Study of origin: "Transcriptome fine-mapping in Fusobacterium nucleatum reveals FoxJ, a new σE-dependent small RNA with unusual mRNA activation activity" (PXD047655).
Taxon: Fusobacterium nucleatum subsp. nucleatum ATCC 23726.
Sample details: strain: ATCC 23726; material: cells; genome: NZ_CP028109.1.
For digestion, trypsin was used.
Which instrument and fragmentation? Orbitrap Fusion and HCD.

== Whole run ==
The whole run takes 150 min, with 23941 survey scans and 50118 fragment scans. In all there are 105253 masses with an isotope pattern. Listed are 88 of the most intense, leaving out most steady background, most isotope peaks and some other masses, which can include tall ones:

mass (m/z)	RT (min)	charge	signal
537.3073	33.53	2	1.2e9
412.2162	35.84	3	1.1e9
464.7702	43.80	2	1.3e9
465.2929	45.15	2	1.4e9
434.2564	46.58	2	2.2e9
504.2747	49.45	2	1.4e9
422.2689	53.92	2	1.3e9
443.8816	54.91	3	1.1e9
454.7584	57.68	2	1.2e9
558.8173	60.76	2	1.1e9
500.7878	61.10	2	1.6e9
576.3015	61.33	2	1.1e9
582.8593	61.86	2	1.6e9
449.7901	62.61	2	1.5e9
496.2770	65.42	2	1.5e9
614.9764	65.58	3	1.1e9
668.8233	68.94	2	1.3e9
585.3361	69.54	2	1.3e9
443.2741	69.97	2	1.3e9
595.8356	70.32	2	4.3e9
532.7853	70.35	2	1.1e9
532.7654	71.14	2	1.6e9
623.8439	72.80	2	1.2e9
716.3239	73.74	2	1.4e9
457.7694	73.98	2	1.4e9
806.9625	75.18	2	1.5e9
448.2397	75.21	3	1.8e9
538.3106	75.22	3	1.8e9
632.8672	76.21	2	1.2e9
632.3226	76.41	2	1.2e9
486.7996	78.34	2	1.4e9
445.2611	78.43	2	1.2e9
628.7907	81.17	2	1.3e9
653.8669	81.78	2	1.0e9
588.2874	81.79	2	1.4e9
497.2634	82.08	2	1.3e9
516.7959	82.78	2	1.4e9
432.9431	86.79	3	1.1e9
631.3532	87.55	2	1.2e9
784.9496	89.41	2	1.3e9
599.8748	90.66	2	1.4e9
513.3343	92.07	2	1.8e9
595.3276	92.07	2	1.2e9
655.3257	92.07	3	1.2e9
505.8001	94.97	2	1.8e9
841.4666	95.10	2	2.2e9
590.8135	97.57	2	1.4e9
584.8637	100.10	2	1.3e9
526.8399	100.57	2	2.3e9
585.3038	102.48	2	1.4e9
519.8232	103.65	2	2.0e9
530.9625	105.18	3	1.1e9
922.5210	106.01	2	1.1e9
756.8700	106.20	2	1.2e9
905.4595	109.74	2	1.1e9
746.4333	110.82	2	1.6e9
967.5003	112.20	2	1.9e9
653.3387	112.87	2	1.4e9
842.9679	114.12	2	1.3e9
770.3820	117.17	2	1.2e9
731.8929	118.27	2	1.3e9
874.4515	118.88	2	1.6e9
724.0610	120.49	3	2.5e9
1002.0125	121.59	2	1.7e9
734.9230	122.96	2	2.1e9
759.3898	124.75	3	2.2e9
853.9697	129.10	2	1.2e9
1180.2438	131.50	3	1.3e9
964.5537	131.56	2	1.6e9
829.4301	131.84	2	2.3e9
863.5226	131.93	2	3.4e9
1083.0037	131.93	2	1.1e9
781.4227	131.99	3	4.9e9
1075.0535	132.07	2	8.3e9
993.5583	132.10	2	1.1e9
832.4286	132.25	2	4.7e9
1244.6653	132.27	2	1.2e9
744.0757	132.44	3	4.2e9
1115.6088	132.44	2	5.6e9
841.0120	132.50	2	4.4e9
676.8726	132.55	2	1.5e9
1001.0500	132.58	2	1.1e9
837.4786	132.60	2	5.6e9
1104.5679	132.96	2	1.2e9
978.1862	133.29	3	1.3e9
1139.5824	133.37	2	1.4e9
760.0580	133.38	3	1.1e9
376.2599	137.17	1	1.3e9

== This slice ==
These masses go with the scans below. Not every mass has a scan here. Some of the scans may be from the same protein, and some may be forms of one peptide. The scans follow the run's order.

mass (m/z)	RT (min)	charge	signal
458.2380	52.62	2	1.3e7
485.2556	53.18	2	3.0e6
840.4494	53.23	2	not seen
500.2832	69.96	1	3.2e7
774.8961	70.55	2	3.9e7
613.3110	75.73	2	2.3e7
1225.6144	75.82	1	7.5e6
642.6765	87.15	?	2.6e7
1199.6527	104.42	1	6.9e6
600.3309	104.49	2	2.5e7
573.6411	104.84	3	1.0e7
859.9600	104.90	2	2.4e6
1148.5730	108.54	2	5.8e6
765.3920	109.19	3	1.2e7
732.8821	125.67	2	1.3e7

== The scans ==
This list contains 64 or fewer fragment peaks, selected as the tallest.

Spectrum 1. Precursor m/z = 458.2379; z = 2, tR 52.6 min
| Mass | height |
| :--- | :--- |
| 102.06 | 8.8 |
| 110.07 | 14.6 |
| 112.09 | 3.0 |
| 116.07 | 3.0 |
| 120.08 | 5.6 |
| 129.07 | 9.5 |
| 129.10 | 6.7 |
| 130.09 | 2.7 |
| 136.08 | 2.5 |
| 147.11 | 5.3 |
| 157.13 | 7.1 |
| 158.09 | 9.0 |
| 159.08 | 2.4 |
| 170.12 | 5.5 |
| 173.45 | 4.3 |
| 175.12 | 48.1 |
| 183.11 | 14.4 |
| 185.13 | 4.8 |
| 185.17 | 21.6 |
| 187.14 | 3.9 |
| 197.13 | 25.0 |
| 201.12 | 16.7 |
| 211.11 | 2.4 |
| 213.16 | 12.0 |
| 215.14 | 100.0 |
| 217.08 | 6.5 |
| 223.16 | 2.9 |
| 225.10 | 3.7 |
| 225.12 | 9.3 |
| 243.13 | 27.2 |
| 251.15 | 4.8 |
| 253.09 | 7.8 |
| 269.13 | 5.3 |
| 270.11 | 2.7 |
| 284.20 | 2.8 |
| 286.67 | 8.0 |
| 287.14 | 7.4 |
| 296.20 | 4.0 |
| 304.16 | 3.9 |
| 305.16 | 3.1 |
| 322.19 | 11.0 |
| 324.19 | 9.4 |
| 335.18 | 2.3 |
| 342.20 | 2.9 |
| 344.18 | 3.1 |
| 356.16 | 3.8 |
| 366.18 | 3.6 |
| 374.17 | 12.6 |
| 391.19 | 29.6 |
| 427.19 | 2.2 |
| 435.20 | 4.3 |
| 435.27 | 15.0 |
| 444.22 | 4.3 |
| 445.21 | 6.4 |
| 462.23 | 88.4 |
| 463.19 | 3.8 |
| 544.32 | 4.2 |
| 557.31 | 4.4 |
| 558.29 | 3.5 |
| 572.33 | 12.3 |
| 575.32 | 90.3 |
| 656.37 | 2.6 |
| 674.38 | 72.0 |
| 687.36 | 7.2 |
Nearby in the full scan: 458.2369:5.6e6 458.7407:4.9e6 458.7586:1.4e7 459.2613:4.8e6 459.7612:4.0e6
Best candidate: EVDHLFR
Est. probability: 99%
From: Galactose/methyl galactoside import ATP-binding protein MglA (mglA, Q8REE1)
Annotation:
m/z 175.12: y1
m/z 322.19: y2
m/z 435.27: y3
m/z 572.33: y4
m/z 286.67: y4++
m/z 687.36: y5
m/z 344.18: y5++
m/z 158.09: y1-NH3
m/z 305.16: y2-NH3
m/z 335.18: y5-H2O++
m/z 211.11: b2-H2O
m/z 463.19: b4-H2O
m/z 102.06: a1
m/z 201.12: a2
m/z 366.18: int(DHL)
m/z 110.07: H immonium
m/z 112.09: R-NH3 immonium
m/z 120.08: F immonium
Likely interfering peptide: EIVLASER, 2+, precursor 458.76. Ions: b2 243.13, y2 304.16, b3 342.20, y3 391.19, y4 462.23, y5 575.32, y6 674.38

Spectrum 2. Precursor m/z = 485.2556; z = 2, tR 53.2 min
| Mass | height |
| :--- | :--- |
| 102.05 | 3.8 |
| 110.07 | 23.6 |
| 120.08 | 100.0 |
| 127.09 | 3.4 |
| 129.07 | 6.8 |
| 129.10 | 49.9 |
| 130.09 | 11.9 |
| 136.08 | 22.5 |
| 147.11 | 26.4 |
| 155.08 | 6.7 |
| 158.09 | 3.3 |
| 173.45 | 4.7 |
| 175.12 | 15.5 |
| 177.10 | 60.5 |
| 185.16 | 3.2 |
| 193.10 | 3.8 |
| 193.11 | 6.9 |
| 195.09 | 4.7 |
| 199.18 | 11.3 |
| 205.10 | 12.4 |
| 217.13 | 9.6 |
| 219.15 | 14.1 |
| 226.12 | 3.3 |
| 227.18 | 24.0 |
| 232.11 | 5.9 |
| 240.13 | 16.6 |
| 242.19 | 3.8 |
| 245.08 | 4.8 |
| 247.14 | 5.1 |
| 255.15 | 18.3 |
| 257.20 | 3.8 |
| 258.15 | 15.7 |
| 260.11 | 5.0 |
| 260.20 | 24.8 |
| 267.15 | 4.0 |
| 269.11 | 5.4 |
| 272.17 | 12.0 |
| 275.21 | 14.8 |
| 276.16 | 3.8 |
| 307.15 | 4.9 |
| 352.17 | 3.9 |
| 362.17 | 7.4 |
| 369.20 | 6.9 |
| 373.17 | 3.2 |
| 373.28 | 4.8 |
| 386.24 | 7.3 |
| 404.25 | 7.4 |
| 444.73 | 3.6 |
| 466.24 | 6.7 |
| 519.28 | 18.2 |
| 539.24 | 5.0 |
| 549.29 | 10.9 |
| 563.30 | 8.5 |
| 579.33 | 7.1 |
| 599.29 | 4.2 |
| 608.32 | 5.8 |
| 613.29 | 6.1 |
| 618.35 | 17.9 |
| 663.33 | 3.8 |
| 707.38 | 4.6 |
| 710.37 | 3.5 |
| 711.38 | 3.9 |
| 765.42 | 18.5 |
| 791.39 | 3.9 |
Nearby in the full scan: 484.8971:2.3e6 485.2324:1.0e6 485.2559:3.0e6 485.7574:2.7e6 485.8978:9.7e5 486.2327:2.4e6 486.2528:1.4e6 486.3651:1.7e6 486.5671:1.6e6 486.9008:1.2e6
Best candidate: GFFVDEKK
Est. probability: 99%
From: Galactose/methyl galactoside import ATP-binding protein MglA (mglA, Q8REE1)
Annotation:
m/z 147.11: y1
m/z 275.21: y2
m/z 404.25: y3
m/z 519.28: y4
m/z 618.35: y5
m/z 765.42: y6
m/z 205.10: b2
m/z 352.17: b3
m/z 129.10: y1-H2O
m/z 130.09: y1-NH3
m/z 257.20: y2-H2O
m/z 386.24: y3-H2O
m/z 177.10: a2
m/z 362.17: int(FVD)
m/z 373.17: int(DEK)
m/z 102.05: E immonium
m/z 120.08: F immonium

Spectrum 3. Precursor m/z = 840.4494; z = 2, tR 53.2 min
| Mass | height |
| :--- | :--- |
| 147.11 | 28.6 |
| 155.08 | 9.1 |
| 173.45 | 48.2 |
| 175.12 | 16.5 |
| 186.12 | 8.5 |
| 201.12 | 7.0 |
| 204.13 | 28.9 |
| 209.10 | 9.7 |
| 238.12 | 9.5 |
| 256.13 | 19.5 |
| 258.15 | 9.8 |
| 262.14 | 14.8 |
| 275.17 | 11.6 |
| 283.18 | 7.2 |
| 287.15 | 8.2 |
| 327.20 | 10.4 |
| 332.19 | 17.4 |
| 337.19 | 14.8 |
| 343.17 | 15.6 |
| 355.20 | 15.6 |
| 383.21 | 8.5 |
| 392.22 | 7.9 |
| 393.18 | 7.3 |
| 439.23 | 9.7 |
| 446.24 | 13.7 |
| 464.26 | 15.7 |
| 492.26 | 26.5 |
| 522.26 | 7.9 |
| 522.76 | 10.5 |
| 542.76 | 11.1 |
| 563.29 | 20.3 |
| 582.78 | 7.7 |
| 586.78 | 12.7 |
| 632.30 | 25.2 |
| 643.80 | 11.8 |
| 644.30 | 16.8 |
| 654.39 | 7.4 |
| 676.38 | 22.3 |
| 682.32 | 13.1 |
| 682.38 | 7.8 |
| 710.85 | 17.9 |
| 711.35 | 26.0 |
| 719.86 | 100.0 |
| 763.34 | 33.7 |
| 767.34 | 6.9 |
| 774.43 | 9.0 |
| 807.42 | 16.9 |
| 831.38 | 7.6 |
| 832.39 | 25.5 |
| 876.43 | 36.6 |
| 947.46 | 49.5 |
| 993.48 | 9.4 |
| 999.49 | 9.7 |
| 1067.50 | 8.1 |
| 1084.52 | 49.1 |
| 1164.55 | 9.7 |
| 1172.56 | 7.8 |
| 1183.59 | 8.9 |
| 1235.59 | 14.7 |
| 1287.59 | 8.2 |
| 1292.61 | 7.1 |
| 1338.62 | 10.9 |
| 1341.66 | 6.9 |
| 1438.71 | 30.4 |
Best candidate: LKPGTVHALMGENGAGK
Est. probability: 99%
From: Galactose/methyl galactoside import ATP-binding protein MglA (mglA, Q8REE1)
Annotation:
m/z 147.11: y1
m/z 204.13: y2
m/z 275.17: y3
m/z 332.19: y4
m/z 446.24: y5
m/z 632.30: y7
m/z 763.34: y8
m/z 876.43: y9
m/z 947.46: y10
m/z 1084.52: y11
m/z 542.76: y11++
m/z 1183.59: y12
m/z 1341.66: y14
m/z 1438.71: y15
m/z 719.86: y15++
m/z 186.12: y2-H2O
m/z 258.15: y3-NH3
m/z 1067.50: y11-NH3
m/z 710.85: y15-H2O++
m/z 711.35: y15-NH3++
m/z 155.08: int(PG)
m/z 201.12: int(TV)
m/z 209.10: int(HA)
m/z 238.12: int(PGT-H2O)
m/z 256.13: int(PGT)
m/z 283.18: int(KPG)
m/z 355.20: int(PGTV)
m/z 492.26: int(PGTVH)
m/z 563.29: int(PGTVHA)

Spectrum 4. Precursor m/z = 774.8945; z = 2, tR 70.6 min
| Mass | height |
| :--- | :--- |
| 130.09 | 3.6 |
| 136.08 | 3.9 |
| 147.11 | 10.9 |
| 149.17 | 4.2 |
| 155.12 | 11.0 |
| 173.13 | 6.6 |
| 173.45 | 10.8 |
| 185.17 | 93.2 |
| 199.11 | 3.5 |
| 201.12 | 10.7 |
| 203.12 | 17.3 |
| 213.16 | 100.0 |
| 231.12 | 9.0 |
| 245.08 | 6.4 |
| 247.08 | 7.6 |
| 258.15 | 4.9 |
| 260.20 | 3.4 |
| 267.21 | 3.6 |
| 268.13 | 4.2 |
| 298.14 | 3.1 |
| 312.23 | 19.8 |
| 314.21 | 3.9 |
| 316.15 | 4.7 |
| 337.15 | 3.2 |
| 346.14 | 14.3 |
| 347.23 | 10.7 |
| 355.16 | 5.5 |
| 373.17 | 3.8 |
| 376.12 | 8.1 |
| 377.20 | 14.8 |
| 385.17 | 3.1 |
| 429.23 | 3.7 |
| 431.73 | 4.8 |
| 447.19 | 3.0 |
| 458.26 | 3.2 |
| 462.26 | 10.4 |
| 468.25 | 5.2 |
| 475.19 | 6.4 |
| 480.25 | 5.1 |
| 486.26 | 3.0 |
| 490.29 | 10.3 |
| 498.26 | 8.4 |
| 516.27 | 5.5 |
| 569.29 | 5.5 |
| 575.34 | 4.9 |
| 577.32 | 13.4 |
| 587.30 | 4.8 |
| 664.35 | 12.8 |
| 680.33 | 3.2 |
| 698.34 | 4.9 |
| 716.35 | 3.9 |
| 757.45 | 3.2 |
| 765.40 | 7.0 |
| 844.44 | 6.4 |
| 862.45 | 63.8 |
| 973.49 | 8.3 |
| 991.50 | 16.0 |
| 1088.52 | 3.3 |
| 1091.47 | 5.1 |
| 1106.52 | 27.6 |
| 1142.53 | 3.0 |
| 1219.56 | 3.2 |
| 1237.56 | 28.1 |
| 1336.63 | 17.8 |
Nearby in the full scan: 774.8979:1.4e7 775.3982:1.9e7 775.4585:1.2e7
Best candidate: VIVMDEPTSSLTEK
Est. probability: 99%
From: Galactose/methyl galactoside import ATP-binding protein MglA (mglA, Q8REE1)
Annotation:
m/z 147.11: y1
m/z 377.20: y3
m/z 490.29: y4
m/z 577.32: y5
m/z 664.35: y6
m/z 765.40: y7
m/z 862.45: y8
m/z 431.73: y8++
m/z 991.50: y9
m/z 1106.52: y10
m/z 1237.56: y11
m/z 1336.63: y12
m/z 213.16: b2
m/z 312.23: b3
m/z 130.09: y1-NH3
m/z 258.15: y2-H2O
m/z 844.44: y8-H2O
m/z 973.49: y9-H2O
m/z 1088.52: y10-H2O
m/z 1219.56: y11-H2O
m/z 185.17: a2
m/z 173.13: int(SL-CO)
m/z 199.11: int(PT)
m/z 201.12: int(SL)
m/z 203.12: int(VM-CO)
m/z 231.12: int(VM)
m/z 245.08: int(DE)
m/z 247.08: int(MD)
m/z 346.14: int(VMD)
m/z 373.17: int(PTSS)
m/z 376.12: int(MDE)
m/z 475.19: int(VMDE)
m/z 486.26: int(PTSSL)
m/z 587.30: int(PTSSLT)

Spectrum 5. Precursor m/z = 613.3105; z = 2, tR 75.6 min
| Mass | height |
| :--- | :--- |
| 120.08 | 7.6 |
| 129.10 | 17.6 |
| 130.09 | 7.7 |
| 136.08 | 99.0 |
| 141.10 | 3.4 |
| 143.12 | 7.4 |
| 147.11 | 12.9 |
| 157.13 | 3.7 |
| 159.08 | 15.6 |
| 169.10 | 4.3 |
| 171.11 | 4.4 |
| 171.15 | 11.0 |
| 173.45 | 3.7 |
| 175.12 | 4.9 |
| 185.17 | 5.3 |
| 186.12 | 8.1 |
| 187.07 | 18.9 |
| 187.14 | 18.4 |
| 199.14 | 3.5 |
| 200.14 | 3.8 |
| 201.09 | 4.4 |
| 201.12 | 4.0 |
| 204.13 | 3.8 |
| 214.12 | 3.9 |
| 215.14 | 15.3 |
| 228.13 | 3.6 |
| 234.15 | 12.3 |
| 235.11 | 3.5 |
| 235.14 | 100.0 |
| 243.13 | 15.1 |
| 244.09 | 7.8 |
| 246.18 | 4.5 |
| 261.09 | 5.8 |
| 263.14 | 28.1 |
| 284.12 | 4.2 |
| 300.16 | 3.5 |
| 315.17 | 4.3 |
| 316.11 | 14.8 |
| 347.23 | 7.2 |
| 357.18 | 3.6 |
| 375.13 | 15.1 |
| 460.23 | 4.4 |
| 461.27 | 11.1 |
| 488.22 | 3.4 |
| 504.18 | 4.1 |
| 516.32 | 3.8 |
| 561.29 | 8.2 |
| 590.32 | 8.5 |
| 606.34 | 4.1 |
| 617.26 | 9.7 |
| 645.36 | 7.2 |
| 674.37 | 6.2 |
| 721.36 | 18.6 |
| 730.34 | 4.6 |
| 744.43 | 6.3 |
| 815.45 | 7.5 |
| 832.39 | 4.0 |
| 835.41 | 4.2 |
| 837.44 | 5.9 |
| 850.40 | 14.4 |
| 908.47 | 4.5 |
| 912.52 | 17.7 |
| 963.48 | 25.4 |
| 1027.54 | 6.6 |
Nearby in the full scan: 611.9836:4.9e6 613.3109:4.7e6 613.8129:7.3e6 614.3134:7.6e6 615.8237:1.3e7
Best candidate: YVLEMENISK
Est. probability: 99%
From: Galactose/methyl galactoside import ATP-binding protein MglA (mglA, Q8REE1)
Annotation:
m/z 147.11: y1
m/z 234.15: y2
m/z 347.23: y3
m/z 461.27: y4
m/z 590.32: y5
m/z 721.36: y6
m/z 850.40: y7
m/z 963.48: y8
m/z 263.14: b2
m/z 129.10: y1-H2O
m/z 130.09: y1-NH3
m/z 832.39: y7-H2O
m/z 235.14: a2
m/z 200.14: int(NI-CO)
m/z 201.12: int(IS)
m/z 215.14: int(LE-CO)
m/z 228.13: int(NI)
m/z 243.13: int(LE)
m/z 244.09: int(EN)
m/z 261.09: int(EM)
m/z 315.17: int(NIS)
m/z 357.18: int(ENI)
m/z 375.13: int(MEN)
m/z 488.22: int(MENI)
m/z 504.18: int(EMEN)
m/z 136.08: Y immonium
Likely interfering peptide: VVDPAVEIVER, 2+, precursor 613.34. Ions: y1 175.12, b2 199.14, y4 516.32, y5 645.36, y6 744.43, y8 912.52, y9 1027.54

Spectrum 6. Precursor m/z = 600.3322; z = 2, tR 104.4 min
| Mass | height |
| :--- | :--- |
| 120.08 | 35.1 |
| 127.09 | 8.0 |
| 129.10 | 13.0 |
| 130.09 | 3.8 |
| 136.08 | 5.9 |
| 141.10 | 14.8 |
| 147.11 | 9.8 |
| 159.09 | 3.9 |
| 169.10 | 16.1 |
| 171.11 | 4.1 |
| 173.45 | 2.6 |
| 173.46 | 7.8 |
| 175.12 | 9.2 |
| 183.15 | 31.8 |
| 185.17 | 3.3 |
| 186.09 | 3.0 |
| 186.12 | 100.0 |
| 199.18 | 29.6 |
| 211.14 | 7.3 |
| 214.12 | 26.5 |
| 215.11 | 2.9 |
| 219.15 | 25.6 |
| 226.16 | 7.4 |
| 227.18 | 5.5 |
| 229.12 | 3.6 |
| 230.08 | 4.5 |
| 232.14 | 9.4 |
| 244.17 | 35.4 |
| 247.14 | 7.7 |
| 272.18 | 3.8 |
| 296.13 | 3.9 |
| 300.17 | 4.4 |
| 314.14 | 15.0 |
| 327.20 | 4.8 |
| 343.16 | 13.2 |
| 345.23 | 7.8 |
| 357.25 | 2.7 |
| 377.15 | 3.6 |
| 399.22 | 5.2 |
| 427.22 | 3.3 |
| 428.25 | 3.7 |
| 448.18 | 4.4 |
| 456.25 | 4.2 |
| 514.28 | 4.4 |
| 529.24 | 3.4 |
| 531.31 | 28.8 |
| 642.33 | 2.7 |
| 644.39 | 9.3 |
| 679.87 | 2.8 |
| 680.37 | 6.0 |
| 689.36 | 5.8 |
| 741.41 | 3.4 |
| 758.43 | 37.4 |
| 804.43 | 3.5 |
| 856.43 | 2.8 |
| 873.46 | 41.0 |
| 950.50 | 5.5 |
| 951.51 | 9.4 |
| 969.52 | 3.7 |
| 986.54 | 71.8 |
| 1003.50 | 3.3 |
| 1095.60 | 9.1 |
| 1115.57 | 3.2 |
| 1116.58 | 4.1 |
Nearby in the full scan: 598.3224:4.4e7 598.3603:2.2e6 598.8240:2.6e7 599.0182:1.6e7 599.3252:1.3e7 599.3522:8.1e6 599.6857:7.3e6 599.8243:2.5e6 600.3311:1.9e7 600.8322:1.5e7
Best candidate: NVLDNIWLGR
Est. probability: 99%
From: Galactose/methyl galactoside import ATP-binding protein MglA (mglA, Q8REE1)
Annotation:
m/z 175.12: y1
m/z 232.14: y2
m/z 345.23: y3
m/z 531.31: y4
m/z 644.39: y5
m/z 758.43: y6
m/z 873.46: y7
m/z 986.54: y8
m/z 214.12: b2
m/z 327.20: b3
m/z 215.11: y2-NH3
m/z 514.28: y4-NH3
m/z 741.41: y6-NH3
m/z 856.43: y7-NH3
m/z 969.52: y8-NH3
m/z 950.50: b8-H2O
m/z 186.12: a2
m/z 171.11: int(LG)
m/z 229.12: int(LD)
m/z 230.08: int(DN)
m/z 272.18: int(IW-CO)
m/z 300.17: int(IW)
m/z 343.16: int(LDN)
m/z 456.25: int(LDNI)
m/z 529.24: int(DNIW)
m/z 159.09: W immonium

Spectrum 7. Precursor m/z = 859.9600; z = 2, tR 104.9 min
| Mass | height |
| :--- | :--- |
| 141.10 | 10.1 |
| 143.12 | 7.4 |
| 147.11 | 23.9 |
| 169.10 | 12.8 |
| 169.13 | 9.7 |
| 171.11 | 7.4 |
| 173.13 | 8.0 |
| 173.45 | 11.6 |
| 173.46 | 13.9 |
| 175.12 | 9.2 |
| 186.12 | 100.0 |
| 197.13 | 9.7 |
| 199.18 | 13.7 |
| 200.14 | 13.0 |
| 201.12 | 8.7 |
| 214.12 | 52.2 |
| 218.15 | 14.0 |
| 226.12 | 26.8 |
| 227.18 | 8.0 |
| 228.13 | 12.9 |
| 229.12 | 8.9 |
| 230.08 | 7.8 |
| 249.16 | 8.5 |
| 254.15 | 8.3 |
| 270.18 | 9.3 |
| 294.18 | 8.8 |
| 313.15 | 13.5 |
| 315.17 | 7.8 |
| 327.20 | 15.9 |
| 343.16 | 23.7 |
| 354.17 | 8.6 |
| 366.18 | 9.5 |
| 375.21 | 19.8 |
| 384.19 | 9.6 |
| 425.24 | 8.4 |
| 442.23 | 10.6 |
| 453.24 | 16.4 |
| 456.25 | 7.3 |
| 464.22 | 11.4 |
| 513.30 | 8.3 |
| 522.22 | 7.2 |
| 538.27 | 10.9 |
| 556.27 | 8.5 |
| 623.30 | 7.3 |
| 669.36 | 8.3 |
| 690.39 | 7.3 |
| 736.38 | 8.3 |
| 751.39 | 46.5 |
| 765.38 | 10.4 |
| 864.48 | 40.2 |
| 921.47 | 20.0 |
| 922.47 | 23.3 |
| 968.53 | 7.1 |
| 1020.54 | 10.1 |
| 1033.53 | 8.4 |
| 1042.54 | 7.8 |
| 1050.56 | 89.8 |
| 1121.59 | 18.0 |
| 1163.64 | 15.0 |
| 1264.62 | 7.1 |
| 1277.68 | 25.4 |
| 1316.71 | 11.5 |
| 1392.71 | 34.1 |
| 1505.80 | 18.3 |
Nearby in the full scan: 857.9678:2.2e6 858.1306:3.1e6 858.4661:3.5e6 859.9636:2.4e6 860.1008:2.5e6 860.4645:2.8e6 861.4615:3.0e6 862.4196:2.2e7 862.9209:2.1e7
Compared with scan 6, this peptide measures about 519.26 Da heavier. The peaks in common include that scan's b2 and b3. Shifted by that mass: that scan's y2 to 751.39 (y6 here), y3 to 864.48 (y7 here), y4 to 1050.56 (y8 here), y5 to 1163.64 (y9 here), y6 to 1277.68 (y10 here).
Best candidate: NVLDNIWLGRYPMK
Est. probability: 99%
From: Galactose/methyl galactoside import ATP-binding protein MglA (mglA, Q8REE1)
Annotation:
m/z 147.11: y1
m/z 375.21: y3
m/z 538.27: y4
m/z 751.39: y6
m/z 864.48: y7
m/z 1050.56: y8
m/z 1163.64: y9
m/z 1277.68: y10
m/z 1392.71: y11
m/z 1505.80: y12
m/z 214.12: b2
m/z 327.20: b3
m/z 442.23: b4
m/z 556.27: b5
m/z 669.36: b6
m/z 968.53: b8
m/z 1033.53: y8-NH3
m/z 186.12: a2
m/z 143.12: int(LG-CO)
m/z 171.11: int(LG)
m/z 200.14: int(NI-CO)
m/z 201.12: int(LD-CO)
m/z 228.13: int(NI)
m/z 229.12: int(LD)
m/z 230.08: int(DN)
m/z 343.16: int(LDN)
m/z 456.25: int(LDNI)
m/z 513.30: int(WLGR)

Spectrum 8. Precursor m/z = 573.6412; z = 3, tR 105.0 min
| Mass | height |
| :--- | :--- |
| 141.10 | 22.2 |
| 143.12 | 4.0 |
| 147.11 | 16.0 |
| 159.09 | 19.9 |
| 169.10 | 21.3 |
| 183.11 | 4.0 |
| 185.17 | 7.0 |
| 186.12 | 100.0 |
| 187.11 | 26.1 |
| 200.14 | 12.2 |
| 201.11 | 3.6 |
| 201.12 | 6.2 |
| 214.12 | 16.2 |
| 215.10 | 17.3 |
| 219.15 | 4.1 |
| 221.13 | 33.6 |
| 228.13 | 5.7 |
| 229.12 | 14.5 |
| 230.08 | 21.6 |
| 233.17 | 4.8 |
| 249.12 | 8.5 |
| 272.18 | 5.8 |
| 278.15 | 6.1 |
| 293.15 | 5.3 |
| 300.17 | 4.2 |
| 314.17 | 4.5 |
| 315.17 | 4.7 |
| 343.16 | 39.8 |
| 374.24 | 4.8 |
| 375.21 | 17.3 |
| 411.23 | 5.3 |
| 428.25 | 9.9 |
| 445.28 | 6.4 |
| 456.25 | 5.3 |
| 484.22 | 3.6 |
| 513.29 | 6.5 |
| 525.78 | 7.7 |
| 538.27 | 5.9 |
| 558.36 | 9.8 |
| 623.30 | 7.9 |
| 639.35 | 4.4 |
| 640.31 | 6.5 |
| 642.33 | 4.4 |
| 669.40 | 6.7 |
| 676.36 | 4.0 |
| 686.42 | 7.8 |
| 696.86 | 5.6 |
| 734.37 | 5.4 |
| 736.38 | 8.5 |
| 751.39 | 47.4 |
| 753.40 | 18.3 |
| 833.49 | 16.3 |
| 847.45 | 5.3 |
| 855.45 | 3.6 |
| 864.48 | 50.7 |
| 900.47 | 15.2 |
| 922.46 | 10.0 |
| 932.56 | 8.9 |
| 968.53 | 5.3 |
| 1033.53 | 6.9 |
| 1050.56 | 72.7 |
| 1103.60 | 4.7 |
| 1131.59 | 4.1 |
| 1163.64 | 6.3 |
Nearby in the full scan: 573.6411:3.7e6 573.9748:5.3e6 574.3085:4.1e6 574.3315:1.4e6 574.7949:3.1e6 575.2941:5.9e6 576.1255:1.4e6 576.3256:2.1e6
The same neutral mass as scan 7, in a different charge state and at about the same time. The peaks in common include scan 7's b2, y1, y3, y4, y6, y7, y8 and y9.
Best candidate: NVLDNIWLGRYPMK
Est. probability: 99%
From: Galactose/methyl galactoside import ATP-binding protein MglA (mglA, Q8REE1)
Annotation:
m/z 147.11: y1
m/z 278.15: y2
m/z 375.21: y3
m/z 538.27: y4
m/z 751.39: y6
m/z 864.48: y7
m/z 1050.56: y8
m/z 525.78: y8++
m/z 1163.64: y9
m/z 639.35: y10++
m/z 696.86: y11++
m/z 753.40: y12++
m/z 214.12: b2
m/z 734.37: y6-NH3
m/z 847.45: y7-NH3
m/z 1033.53: y8-NH3
m/z 186.12: a2
m/z 200.14: int(NI-CO)
m/z 201.12: int(LD-CO)
m/z 228.13: int(NI)
m/z 229.12: int(LD)
m/z 230.08: int(DN)
m/z 272.18: int(IW-CO)
m/z 300.17: int(IW)
m/z 343.16: int(LDN)
m/z 456.25: int(LDNI)
m/z 513.29: int(WLGR)
m/z 159.09: W immonium

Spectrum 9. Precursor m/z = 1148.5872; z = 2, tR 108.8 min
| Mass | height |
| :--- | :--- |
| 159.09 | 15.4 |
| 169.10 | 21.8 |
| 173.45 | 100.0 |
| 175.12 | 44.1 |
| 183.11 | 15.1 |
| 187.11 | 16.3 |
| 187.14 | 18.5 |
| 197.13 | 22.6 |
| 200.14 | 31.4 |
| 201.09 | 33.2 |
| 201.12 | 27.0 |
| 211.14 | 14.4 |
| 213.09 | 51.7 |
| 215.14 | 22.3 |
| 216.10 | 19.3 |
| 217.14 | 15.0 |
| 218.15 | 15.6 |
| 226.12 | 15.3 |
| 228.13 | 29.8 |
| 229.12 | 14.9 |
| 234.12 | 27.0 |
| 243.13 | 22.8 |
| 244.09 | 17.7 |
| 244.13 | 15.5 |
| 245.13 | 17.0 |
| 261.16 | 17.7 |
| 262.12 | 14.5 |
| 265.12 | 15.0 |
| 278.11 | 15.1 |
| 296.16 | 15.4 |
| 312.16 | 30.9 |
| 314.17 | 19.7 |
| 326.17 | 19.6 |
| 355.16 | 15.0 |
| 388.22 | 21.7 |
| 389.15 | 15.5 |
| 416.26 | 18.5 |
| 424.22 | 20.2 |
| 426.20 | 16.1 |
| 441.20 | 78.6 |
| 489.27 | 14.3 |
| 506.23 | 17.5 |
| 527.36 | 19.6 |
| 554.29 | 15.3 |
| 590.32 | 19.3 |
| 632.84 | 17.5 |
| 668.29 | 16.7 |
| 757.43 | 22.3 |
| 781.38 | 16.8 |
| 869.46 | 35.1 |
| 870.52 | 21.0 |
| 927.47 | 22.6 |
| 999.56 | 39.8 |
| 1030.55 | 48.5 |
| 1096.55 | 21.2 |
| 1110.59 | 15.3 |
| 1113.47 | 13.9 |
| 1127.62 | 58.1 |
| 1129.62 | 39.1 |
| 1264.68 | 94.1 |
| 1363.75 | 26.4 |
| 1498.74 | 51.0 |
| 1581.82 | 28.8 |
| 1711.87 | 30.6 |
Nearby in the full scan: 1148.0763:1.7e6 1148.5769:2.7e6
Best candidate: EALENGVSMVHQELNQVLQR as its M+2 isotope
Est. probability: 85%
Also possible: EALEN(deam)GVSMVHQELNQVLQR as its M+1 isotope [10%]
From: Galactose/methyl galactoside import ATP-binding protein MglA (mglA, Q8REE1)
Annotation (best match):
m/z 175.12: y1
m/z 416.26: y3
m/z 757.43: y6
m/z 870.52: y7
m/z 999.56: y8
m/z 1127.62: y9
m/z 1264.68: y10
m/z 632.84: y10++
m/z 1363.75: y11
m/z 1581.82: y13
m/z 869.46: y15++
m/z 201.09: b2
m/z 314.17: b3
m/z 1110.59: y9-NH3
m/z 296.16: b3-H2O
m/z 226.12: int(GVS-H2O)
m/z 244.13: int(GVS)

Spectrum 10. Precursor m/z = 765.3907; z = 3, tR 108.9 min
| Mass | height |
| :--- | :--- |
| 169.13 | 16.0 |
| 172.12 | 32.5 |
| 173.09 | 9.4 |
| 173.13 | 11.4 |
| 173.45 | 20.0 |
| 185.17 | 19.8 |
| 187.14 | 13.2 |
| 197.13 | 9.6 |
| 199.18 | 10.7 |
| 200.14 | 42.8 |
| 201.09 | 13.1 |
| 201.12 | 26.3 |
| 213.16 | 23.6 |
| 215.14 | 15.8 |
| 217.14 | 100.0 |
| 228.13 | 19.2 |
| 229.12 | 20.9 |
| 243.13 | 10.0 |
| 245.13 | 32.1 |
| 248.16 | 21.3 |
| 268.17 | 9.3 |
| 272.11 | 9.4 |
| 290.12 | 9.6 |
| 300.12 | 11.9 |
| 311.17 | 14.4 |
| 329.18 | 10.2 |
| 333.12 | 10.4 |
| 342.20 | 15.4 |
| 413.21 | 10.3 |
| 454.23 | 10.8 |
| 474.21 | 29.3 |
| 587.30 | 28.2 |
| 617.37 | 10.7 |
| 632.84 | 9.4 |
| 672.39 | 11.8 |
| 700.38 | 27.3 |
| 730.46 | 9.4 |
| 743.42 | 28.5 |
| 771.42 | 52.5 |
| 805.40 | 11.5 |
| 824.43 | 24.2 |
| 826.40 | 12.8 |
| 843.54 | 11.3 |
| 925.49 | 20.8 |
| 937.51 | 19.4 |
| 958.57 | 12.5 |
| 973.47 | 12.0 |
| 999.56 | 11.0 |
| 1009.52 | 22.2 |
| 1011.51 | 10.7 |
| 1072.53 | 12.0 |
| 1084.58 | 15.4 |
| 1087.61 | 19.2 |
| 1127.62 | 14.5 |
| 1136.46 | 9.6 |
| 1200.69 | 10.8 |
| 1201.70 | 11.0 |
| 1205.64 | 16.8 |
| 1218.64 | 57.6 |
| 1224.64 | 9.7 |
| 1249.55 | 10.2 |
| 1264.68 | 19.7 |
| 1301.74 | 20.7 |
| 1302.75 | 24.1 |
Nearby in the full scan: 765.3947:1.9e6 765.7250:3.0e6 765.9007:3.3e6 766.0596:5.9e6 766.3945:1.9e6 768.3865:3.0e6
Best candidate: EALENGVSMVHQELNQVLQR
Est. probability: 90%
From: Galactose/methyl galactoside import ATP-binding protein MglA (mglA, Q8REE1)
Annotation:
m/z 999.56: y8
m/z 1127.62: y9
m/z 1264.68: y10
m/z 632.84: y10++
m/z 201.09: b2
m/z 173.09: a2

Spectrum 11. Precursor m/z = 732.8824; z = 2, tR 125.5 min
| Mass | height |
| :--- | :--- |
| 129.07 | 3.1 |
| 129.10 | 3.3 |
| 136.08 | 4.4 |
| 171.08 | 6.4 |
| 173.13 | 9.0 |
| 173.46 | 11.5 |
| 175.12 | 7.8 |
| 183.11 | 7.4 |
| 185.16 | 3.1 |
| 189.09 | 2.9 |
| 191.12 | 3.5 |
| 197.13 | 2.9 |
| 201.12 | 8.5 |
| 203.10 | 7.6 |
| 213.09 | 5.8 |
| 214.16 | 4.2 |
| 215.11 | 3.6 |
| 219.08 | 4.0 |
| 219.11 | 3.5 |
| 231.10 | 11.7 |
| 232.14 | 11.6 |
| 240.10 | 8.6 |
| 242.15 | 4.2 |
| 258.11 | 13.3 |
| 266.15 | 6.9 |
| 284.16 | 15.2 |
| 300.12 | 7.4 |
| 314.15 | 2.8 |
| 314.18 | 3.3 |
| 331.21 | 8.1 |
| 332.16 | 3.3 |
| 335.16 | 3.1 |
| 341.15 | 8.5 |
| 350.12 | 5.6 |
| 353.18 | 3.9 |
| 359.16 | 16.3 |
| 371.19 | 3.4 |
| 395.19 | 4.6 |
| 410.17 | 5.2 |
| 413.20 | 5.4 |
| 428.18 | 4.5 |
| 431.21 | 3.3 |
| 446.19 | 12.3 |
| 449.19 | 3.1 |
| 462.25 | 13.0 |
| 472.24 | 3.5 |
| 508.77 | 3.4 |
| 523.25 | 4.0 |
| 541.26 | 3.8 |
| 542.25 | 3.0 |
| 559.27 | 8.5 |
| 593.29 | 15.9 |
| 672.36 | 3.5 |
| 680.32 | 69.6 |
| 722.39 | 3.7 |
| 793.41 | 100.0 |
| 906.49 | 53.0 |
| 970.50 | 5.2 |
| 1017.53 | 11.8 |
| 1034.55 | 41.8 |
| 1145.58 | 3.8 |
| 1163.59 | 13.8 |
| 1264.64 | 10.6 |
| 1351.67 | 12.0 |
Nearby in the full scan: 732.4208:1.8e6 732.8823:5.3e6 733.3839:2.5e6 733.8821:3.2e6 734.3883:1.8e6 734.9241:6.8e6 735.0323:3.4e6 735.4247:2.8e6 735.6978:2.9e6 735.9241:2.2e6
Best candidate: ISTEQIISMMVGR
Est. probability: 99%
From: Galactose/methyl galactoside import ATP-binding protein MglA (mglA, Q8REE1)
Annotation:
m/z 175.12: y1
m/z 232.14: y2
m/z 331.21: y3
m/z 462.25: y4
m/z 593.29: y5
m/z 680.32: y6
m/z 793.41: y7
m/z 906.49: y8
m/z 1034.55: y9
m/z 1163.59: y10
m/z 1264.64: y11
m/z 1351.67: y12
m/z 201.12: b2
m/z 431.21: b4
m/z 559.27: b5
m/z 672.36: b6
m/z 215.11: y2-NH3
m/z 314.18: y3-NH3
m/z 1017.53: y9-NH3
m/z 508.77: y9-H2O++
m/z 1145.58: y10-H2O
m/z 183.11: b2-H2O
m/z 284.16: b3-H2O
m/z 413.20: b4-H2O
m/z 541.26: b5-H2O
m/z 542.25: b5-NH3
m/z 173.13: a2
m/z 171.08: int(ST-H2O)
m/z 189.09: int(ST)
m/z 203.10: int(TE-CO)
m/z 213.09: int(TE-H2O)
m/z 214.16: int(QI-CO)
m/z 219.08: int(SM)
m/z 231.10: int(TE)
m/z 240.10: int(EQ-H2O)
m/z 242.15: int(QI)
m/z 258.11: int(EQ)
m/z 314.15: int(ISM-H2O)
m/z 332.16: int(ISM)
m/z 341.15: int(TEQ-H2O)
m/z 350.12: int(SMM)
m/z 353.18: int(EQI-H2O)
m/z 359.16: int(TEQ)
m/z 371.19: int(EQI)
m/z 446.19: int(STEQ)
m/z 449.19: int(SMMV)
m/z 472.24: int(TEQI)

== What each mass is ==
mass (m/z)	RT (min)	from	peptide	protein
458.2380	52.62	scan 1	EVDHLFR	mglA
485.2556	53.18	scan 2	GFFVDEKK	mglA
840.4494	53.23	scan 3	LKPGTVHALMGENGAGK	mglA
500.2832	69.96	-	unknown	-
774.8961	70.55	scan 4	VIVMDEPTSSLTEK	mglA
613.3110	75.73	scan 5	YVLEMENISK	mglA
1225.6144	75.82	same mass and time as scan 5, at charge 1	YVLEMENISK	mglA
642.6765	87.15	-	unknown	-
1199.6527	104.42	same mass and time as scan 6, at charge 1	NVLDNIWLGR	mglA
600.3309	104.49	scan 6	NVLDNIWLGR	mglA
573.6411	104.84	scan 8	NVLDNIWLGRYPMK	mglA
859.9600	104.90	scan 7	NVLDNIWLGRYPMK	mglA
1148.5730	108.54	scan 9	EALENGVSMVHQELNQVLQR as its M+2 isotope	mglA
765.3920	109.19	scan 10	EALENGVSMVHQELNQVLQR	mglA
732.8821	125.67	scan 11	ISTEQIISMMVGR	mglA

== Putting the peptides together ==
- Scans 1, 2, 3, 4, 5, 6, 7, 8, 9, 10 and 11: 9 peptides of Galactose/methyl galactoside import ATP-binding protein MglA (mglA, Q8REE1). These scans cover residues 6-15, 30-46, 78-119, 164-184 and 230-242 of its 500 residues.